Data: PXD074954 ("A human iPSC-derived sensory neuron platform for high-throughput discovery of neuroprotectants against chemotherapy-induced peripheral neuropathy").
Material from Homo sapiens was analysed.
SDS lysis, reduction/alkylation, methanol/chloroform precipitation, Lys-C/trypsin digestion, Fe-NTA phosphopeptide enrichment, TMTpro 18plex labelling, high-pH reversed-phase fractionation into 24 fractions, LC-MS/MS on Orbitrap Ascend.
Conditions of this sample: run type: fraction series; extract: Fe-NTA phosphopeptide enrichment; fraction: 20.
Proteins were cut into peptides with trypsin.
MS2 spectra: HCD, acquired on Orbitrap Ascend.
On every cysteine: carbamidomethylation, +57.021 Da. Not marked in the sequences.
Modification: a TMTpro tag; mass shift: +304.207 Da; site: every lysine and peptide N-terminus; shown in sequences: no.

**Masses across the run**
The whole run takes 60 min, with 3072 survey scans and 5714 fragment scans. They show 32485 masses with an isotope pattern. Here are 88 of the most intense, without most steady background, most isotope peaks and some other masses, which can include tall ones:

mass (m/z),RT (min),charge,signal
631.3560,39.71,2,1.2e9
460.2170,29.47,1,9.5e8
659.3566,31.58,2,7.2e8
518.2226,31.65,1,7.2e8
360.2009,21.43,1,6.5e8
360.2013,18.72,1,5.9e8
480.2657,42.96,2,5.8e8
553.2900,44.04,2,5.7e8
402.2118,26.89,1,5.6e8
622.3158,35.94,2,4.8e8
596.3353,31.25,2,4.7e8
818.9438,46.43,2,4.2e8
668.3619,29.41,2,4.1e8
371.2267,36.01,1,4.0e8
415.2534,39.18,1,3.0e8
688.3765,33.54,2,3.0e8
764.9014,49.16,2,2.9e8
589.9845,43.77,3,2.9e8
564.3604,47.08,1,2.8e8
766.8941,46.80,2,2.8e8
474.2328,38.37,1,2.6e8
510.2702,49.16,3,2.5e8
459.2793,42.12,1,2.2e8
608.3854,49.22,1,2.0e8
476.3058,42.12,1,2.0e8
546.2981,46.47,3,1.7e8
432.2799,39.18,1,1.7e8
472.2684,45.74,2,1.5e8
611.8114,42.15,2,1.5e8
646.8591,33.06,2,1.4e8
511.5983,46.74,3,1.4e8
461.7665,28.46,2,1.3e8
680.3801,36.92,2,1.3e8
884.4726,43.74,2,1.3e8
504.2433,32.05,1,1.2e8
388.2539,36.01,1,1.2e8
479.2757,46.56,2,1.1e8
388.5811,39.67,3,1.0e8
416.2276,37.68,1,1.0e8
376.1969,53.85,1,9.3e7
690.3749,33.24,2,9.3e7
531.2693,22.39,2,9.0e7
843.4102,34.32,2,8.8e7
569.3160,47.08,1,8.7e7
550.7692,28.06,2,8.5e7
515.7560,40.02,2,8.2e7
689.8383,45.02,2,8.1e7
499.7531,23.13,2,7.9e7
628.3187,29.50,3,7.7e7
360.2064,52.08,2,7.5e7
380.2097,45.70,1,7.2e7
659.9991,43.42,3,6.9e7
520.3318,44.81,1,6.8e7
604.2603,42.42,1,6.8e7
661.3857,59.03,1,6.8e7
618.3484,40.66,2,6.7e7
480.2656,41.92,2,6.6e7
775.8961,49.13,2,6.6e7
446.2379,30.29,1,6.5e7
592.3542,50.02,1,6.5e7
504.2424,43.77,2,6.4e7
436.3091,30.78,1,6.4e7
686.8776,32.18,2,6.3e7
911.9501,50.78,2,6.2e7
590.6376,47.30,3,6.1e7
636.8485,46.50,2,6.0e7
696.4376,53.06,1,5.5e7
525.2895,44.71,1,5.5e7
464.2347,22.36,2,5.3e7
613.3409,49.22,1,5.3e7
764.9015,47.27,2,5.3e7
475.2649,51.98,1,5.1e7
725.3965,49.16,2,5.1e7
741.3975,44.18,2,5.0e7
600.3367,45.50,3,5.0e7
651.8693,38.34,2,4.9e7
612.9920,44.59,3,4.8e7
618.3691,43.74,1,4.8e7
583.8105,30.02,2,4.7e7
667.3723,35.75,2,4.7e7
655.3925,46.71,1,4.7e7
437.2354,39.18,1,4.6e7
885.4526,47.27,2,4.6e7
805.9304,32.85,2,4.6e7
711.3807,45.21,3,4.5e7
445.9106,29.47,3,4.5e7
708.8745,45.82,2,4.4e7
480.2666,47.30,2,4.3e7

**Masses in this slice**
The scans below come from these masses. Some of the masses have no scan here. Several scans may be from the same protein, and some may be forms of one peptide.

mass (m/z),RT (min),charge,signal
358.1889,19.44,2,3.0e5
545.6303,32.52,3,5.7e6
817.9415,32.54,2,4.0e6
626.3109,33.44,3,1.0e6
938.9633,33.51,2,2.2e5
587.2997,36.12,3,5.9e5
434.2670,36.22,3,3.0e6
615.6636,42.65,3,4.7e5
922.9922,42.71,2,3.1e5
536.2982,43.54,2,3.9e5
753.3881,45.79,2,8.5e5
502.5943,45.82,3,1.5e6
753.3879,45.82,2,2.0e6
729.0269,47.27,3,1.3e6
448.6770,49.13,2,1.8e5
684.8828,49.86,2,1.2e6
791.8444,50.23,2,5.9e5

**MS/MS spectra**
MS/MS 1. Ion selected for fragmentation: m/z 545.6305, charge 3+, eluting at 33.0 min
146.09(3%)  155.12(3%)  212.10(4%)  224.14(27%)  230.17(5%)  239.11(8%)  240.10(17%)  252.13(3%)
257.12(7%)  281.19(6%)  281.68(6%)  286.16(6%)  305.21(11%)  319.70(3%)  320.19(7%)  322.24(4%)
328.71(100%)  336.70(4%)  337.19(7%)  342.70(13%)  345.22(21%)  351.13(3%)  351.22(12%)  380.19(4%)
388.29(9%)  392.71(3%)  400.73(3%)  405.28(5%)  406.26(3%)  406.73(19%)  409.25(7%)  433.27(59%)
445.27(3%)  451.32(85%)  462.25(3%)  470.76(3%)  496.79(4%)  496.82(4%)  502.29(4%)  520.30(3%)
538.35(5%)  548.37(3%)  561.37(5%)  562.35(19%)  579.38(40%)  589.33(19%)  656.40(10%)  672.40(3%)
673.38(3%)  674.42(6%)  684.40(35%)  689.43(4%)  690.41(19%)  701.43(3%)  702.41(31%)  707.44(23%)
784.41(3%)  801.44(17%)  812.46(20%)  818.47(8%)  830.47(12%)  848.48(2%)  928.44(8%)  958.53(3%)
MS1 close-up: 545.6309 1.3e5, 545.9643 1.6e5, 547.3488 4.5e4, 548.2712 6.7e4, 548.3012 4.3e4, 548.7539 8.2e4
Peak identities: 451.32 [y1], 433.27 [b1], 579.38 [y2], 702.41 [b4-H3PO4], 707.44 [y3], 589.33 [b3-H3PO4], 690.41 [y3-NH3], 562.35 [y2-NH3], 830.47 [b5-H3PO4], 305.21 [cleaved tag], 928.44 [b5], 818.47 [y4-NH3], 257.12 [internal QQ], 281.68 [y2-NH3++], 561.37 [y2-H2O], 405.28 [a1], 502.29 [b2-H2O], 689.43 [y3-H2O], 958.53 [b6-H3PO4], 520.30 [b2]
Top candidate: QSS(+79.97)LQQQK (very likely)
Protein: Nesprin-1 (SYNE1, Q8NF91)

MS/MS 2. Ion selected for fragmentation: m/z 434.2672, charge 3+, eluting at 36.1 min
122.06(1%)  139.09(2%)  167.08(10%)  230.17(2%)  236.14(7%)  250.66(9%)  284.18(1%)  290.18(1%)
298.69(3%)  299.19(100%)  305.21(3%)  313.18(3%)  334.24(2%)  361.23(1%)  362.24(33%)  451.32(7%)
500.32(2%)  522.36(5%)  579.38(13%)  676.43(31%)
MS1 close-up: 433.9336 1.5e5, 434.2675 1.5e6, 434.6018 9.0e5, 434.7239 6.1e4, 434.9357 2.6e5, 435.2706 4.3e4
Peak identities: 362.24 [b1], 676.43 [y4], 579.38 [y3], 451.32 [y1], 522.36 [y2], 305.21 [cleaved tag], 500.32 [a3], 334.24 [a1]
Top candidate: GPS(-18.01)PPGAK (very likely)
Protein: ATPase WRNIP1 (WRNIP1, Q96S55)

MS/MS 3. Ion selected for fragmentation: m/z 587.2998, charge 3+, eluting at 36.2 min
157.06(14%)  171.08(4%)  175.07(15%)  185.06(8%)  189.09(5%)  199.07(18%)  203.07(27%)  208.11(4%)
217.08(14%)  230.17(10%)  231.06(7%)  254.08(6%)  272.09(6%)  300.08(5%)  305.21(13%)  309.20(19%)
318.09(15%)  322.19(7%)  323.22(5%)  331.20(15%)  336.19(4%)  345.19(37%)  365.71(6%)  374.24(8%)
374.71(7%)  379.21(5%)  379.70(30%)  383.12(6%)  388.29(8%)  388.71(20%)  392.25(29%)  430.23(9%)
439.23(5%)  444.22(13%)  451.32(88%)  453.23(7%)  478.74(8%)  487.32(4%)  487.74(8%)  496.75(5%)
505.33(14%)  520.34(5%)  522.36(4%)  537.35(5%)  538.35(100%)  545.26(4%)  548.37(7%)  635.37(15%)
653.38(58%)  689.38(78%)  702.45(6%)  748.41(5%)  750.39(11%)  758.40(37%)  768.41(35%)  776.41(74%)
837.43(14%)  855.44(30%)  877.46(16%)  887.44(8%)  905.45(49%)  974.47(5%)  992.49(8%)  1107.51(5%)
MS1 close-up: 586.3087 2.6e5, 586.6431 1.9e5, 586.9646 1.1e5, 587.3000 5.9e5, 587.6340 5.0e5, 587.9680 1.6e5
Peak identities: 538.35 [y2], 451.32 [y1], 689.38 [b4], 776.41 [b5], 653.38 [y3], 905.45 [b6], 758.40 [b5-H2O], 768.41 [y4], 855.44 [y5], 392.25 [b1], 203.07 [internal DS], 199.07 [internal SE-H2O], 877.46 [a6], 318.09 [internal SDD], 635.37 [y3-H2O], 175.07 [internal DS-CO], 217.08 [internal SE], 157.06 [internal S(-18.01)D-CO], 505.33 [b2], 837.43 [y5-H2O], 305.21 [cleaved tag], 750.39 [y4-H2O], 992.49 [b7], 185.06 [internal S(-18.01)D], 887.44 [b6-H2O], 231.06 [internal DD], 254.08 [internal S(-18.01)DS-H2O], 272.09 [internal S(-18.01)DS], 974.47 [b7-H2O], 300.08 [internal SDD-H2O], 1107.51 [b8], 520.34 [y2-H2O], 748.41 [a5], 189.09 [internal SE-CO], 487.32 [b2-H2O]
Top candidate: SLS(-18.01)DSESDDSK (likely); or SLSD(-18.01)SESDDSK (long shot)
Protein: Chromobox protein homolog 3 (CBX3, Q13185)

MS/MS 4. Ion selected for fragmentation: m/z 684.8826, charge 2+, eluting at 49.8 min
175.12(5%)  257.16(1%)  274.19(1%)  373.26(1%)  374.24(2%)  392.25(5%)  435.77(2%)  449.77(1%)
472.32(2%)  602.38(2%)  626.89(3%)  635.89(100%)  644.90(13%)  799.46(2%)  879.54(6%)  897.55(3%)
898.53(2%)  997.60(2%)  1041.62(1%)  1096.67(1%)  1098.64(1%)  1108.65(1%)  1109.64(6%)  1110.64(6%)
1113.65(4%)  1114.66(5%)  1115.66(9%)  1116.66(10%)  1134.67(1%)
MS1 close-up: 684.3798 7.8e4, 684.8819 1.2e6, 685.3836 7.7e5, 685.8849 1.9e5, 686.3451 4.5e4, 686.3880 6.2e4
Peak identities: 635.89 [p-H3PO4++], 879.54 [y8-H3PO4], 392.25 [b1], 175.12 [y1], 799.46 [b5-H3PO4], 472.32 [y4], 602.38 [b3], 898.53 [b6-H3PO4], 997.60 [b7-H3PO4], 373.26 [y3], 1096.67 [b8-H3PO4], 274.19 [y2], 257.16 [y2-NH3]
Top candidate: SPLQS(+79.97)VVVR (near certain)
Protein: Thyroid hormone receptor-associated protein 3 (THRAP3, Q9Y2W1)

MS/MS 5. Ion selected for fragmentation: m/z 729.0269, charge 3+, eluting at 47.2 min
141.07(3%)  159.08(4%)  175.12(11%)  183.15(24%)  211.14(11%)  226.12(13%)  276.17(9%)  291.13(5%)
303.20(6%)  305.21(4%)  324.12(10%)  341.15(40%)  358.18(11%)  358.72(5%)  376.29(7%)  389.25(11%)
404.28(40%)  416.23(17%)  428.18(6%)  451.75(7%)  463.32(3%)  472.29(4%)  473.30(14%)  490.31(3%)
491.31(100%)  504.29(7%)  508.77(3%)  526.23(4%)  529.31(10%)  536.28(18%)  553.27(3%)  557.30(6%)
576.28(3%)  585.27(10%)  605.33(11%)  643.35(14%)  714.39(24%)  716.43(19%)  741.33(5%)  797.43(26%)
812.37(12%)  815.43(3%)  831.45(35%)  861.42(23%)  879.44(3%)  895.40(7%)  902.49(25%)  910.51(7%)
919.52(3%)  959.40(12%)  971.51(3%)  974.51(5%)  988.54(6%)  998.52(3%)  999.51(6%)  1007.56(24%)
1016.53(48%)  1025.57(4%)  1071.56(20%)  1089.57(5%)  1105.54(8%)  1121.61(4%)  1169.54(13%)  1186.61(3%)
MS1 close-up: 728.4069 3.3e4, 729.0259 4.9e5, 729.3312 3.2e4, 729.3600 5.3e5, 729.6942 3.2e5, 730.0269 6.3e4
Peak identities: 491.31 [b2], 1016.53 [b7], 341.15 [internal PQD], 404.28 [b1], 831.45 [b5], 902.49 [b6], 183.15 [internal PL-CO], 714.39 [y7-H3PO4], 861.42 [y8-H3PO4], 1071.56 [y10-H3PO4], 716.43 [b4], 536.28 [y10-H3PO4++], 643.35 [y6-H3PO4], 473.30 [b2-H2O], 226.12 [internal PQ], 1169.54 [y10], 959.40 [y8], 812.37 [y7], 358.18 [internal PLM(+15.99)], 175.12 [y1], 211.14 [internal PL], 389.25 [y3], 529.31 [y5-H3PO4], 585.27 [y10++], 276.17 [y2], 1105.54 [y10-CH4SO], 895.40 [y8-CH4SO], 376.29 [a1], 988.54 [a7], 999.51 [b7-NH3], 428.18 [internal SPQD], 974.51 [y9-H3PO4], 741.33 [y6], 526.23 [internal PQDAN], 305.21 [cleaved tag], 472.29 [y4-H3PO4], 553.27 [y10-CH4SO++], 463.32 [a2], 998.52 [b7-H2O]
Top candidate: VSPQDANPLM(+15.99)ANGT(+79.97)LTR (near certain)
Protein: Catenin delta-1 (CTNND1, O60716)

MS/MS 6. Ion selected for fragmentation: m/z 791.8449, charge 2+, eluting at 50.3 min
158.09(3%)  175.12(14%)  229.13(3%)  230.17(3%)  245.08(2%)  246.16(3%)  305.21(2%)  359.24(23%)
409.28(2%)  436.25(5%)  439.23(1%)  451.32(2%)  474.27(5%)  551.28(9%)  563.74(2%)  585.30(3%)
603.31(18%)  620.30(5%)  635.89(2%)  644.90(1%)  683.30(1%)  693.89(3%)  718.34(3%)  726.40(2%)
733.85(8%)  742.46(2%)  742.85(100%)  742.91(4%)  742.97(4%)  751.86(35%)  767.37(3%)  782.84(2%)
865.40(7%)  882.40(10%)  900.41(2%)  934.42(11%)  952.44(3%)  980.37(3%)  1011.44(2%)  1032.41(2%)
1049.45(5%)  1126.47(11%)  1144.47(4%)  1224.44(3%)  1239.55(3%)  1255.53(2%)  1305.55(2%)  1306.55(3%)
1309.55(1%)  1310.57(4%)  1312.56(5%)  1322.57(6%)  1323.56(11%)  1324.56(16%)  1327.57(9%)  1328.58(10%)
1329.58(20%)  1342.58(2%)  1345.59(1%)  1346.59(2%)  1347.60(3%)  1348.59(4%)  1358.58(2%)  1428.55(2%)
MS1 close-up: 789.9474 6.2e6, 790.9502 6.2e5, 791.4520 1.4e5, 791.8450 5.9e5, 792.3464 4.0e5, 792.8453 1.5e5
Peak identities: 742.85 [p-H3PO4++], 359.24 [y3], 603.31 [y5], 175.12 [y1], 1126.47 [b7-H3PO4], 934.42 [y8-H3PO4], 882.40 [b5-H3PO4], 551.28 [b2], 865.40 [y7], 620.30 [b3-H3PO4], 474.27 [y4], 436.25 [b1], 1049.45 [y9-H3PO4], 1224.44 [b7], 585.30 [y5-H2O], 229.13 [y2-NH3], 158.09 [y1-NH3], 718.34 [y6], 767.37 [b4-H3PO4], 246.16 [y2], 980.37 [b5], 1239.55 [b8-H3PO4], 1011.44 [b6-H3PO4], 305.21 [cleaved tag], 782.84 [p-H2O++], 245.08 [internal DE]
Top candidate: MDS(+79.97)FDEDLAR (near certain)
Protein: Thyroid hormone receptor-associated protein 3 (THRAP3, Q9Y2W1)

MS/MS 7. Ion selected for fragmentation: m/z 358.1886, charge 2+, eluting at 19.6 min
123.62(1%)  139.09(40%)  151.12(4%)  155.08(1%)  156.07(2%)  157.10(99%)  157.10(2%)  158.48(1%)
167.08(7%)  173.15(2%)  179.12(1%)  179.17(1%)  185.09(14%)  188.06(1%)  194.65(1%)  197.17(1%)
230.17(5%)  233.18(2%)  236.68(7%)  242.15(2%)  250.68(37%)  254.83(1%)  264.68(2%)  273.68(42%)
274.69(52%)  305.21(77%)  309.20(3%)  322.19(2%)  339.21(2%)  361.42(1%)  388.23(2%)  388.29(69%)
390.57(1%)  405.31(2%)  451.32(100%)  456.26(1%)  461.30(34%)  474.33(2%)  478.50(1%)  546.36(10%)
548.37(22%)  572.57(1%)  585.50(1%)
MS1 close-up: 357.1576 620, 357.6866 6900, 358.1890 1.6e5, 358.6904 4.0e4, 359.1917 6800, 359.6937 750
Peak identities: none made
Top candidate: unidentified

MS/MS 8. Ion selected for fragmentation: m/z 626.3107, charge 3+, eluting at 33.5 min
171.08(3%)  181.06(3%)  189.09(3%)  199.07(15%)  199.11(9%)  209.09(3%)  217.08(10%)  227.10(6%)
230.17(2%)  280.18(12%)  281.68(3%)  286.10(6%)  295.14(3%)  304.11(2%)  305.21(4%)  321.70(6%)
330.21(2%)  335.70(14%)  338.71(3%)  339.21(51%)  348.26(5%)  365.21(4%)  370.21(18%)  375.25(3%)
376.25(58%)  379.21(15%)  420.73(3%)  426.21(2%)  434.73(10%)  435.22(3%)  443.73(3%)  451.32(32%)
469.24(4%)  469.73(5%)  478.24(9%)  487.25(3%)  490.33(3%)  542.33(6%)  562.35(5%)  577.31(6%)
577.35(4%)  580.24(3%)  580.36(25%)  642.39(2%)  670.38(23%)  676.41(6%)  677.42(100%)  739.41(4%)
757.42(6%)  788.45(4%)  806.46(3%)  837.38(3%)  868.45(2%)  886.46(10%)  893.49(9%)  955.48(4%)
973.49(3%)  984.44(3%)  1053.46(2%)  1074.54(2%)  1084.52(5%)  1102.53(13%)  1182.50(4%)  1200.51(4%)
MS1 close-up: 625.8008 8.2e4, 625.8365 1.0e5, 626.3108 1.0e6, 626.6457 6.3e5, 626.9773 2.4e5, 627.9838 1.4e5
Peak identities: 677.42 [y3], 376.25 [b1], 339.21 [y3++], 451.32 [y1], 580.36 [y2], 670.38 [b4-H3PO4], 199.07 [internal SE-H2O], 1102.53 [b8-H3PO4], 886.46 [b6-H3PO4], 217.08 [internal SE], 893.49 [y5], 199.11 [internal EP-CO], 227.10 [internal EP], 286.10 [internal SES-H2O], 757.42 [b5-H3PO4], 542.33 [b3-H3PO4], 562.35 [y2-H2O], 348.26 [a1], 305.21 [cleaved tag], 788.45 [y4-H2O], 1200.51 [b8], 1182.50 [b8-H2O], 806.46 [y4], 984.44 [b6], 973.49 [b7-H3PO4], 209.09 [internal EP-H2O], 837.38 [b5-H2O], 189.09 [internal SE-CO], 281.68 [y2-H2O++], 1053.46 [b7-H2O], 330.21 [y3-H2O++], 304.11 [internal SES]
Top candidate: APS(+79.97)QSESEPEK (near certain)
Protein: Multiple PDZ domain protein (MPDZ, O75970)

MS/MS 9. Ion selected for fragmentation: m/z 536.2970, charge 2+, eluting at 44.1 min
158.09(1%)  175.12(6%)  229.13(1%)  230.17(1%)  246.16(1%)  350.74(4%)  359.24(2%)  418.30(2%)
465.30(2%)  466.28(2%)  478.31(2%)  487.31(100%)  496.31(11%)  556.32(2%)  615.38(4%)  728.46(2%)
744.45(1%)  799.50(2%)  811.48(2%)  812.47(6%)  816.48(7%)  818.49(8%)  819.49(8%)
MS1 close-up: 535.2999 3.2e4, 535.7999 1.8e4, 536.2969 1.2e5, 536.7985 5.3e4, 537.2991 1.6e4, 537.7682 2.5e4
Peak identities: 487.31 [p-H3PO4++], 175.12 [y1], 615.38 [b4-H3PO4], 359.24 [y3], 728.46 [b5-H3PO4], 799.50 [b6-H3PO4], 556.32 [y6-H3PO4], 418.30 [b1], 246.16 [y2], 158.09 [y1-NH3], 229.13 [y2-NH3]
Top candidate: LGGT(+79.97)LAR (near certain)
Protein: Beta-parvin (PARVB, Q9HBI1) (or a close relative)

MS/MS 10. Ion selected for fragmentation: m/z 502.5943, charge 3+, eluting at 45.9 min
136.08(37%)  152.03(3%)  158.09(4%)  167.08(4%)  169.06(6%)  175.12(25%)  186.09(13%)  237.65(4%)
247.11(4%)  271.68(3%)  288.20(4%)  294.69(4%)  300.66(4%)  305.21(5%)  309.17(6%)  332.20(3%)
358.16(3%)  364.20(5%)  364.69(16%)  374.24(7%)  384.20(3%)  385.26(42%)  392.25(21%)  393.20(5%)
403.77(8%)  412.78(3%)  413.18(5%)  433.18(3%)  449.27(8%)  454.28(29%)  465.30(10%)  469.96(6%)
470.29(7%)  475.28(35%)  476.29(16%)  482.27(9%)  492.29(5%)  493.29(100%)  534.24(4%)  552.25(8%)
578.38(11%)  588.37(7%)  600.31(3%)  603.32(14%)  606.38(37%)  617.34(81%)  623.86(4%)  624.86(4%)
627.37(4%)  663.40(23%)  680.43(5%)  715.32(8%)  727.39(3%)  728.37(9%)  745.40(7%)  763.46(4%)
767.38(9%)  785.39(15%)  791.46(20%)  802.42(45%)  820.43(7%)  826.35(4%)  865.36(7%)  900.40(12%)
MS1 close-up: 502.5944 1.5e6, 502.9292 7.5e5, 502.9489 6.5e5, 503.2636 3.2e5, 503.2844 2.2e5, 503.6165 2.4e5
Peak identities: 493.29 [b2], 617.34 [y5-H3PO4], 802.42 [y7-H3PO4], 385.26 [y3], 606.38 [b3], 136.08 [Imm-Y], 475.28 [b2-H2O], 454.28 [y4-H3PO4], 175.12 [y1], 663.40 [b4], 392.25 [b1], 791.46 [b5], 186.09 [internal GQ], 900.40 [y7], 578.38 [a3], 465.30 [a2], 715.32 [y5], 552.25 [y4], 745.40 [y6-H3PO4], 588.37 [b3-H2O], 309.17 [y5-H3PO4++], 413.18 [y6-H2O++], 305.21 [cleaved tag], 288.20 [y2], 826.35 [y6-NH3], 534.24 [y4-H2O], 158.09 [y1-NH3], 763.46 [a5], 358.16 [y5++]
Top candidate: STLGQYS(+79.97)PLR (near certain)
Protein: Cilia- and flagella-associated protein 97 (CFAP97, Q9P2B7)

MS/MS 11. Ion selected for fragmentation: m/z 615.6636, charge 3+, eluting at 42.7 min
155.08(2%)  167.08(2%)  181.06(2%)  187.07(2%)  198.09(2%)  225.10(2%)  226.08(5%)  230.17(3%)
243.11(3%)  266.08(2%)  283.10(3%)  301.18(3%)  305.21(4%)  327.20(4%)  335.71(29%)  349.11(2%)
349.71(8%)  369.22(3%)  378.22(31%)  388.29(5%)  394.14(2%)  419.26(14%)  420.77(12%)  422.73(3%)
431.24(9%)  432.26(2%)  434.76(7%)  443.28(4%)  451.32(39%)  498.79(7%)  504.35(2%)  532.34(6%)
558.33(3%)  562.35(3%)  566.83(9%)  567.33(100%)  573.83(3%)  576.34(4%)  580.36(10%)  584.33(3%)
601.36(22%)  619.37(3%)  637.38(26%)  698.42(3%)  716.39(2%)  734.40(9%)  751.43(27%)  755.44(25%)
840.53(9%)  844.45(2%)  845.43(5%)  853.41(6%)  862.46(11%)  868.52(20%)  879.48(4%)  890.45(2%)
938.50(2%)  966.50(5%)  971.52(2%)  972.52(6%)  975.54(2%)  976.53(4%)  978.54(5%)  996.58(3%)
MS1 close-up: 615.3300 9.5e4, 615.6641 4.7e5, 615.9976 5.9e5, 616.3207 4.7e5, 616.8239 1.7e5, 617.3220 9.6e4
Peak identities: 451.32 [y1], 751.43 [y4], 637.38 [y3], 755.44 [b5-H3PO4], 601.36 [b3-H3PO4], 868.52 [b6-H3PO4], 419.26 [b1], 862.46 [y5-NH3], 580.36 [y2], 734.40 [y4-NH3], 431.24 [y5-H2O++], 532.34 [b2], 853.41 [b5], 966.50 [b6], 305.21 [cleaved tag], 879.48 [y5], 243.11 [internal QN], 562.35 [y2-H2O], 573.83 [y8++], 619.37 [y3-H2O], 698.42 [b4-H3PO4], 996.58 [b7-H3PO4], 187.07 [internal GE], 938.50 [a6], 155.08 [internal PG], 975.54 [y6-NH3], 504.35 [a2]
Top candidate: NIS(+79.97)PGLQNGEK (near certain)
Protein: 1-phosphatidylinositol 3-phosphate 5-kinase (PIKFYVE, Q9Y2I7)

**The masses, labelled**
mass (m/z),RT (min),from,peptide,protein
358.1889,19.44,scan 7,unknown,-
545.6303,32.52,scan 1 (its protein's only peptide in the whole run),QSS(+79.97)LQQQK,SYNE1 (rests on one peptide)
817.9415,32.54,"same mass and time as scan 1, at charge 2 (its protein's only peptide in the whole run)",QSS(+79.97)LQQQK,SYNE1 (rests on one peptide)
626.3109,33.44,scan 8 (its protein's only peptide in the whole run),APS(+79.97)QSESEPEK,MPDZ (rests on one peptide)
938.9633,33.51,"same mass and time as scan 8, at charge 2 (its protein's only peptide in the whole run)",APS(+79.97)QSESEPEK,MPDZ (rests on one peptide)
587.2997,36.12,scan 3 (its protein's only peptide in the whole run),SLS(-18.01)DSESDDSK (site uncertain),CBX3 (rests on one peptide)
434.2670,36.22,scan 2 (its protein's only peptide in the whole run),GPS(-18.01)PPGAK,WRNIP1 (rests on one peptide)
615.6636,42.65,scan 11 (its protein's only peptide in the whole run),NIS(+79.97)PGLQNGEK,PIKFYVE (rests on one peptide)
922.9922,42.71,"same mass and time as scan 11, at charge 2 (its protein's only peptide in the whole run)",NIS(+79.97)PGLQNGEK,PIKFYVE (rests on one peptide)
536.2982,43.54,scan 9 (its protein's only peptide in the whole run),LGGT(+79.97)LAR,PARVB (or a close relative) (rests on one peptide)
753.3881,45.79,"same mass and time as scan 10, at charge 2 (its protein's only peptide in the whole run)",STLGQYS(+79.97)PLR,CFAP97 (rests on one peptide)
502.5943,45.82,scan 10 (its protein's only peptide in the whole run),STLGQYS(+79.97)PLR,CFAP97 (rests on one peptide)
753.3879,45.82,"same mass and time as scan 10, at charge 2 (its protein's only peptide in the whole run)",STLGQYS(+79.97)PLR,CFAP97 (rests on one peptide)
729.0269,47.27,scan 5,VSPQDANPLM(+15.99)ANGT(+79.97)LTR,CTNND1
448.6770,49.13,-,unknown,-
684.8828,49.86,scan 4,SPLQS(+79.97)VVVR,THRAP3
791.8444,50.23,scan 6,MDS(+79.97)FDEDLAR,THRAP3

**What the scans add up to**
- Scans 4 and 6: 2 peptides of Thyroid hormone receptor-associated protein 3 (THRAP3, Q9Y2W1). These scans cover residues 253-261 and 573-582 of its 955 residues.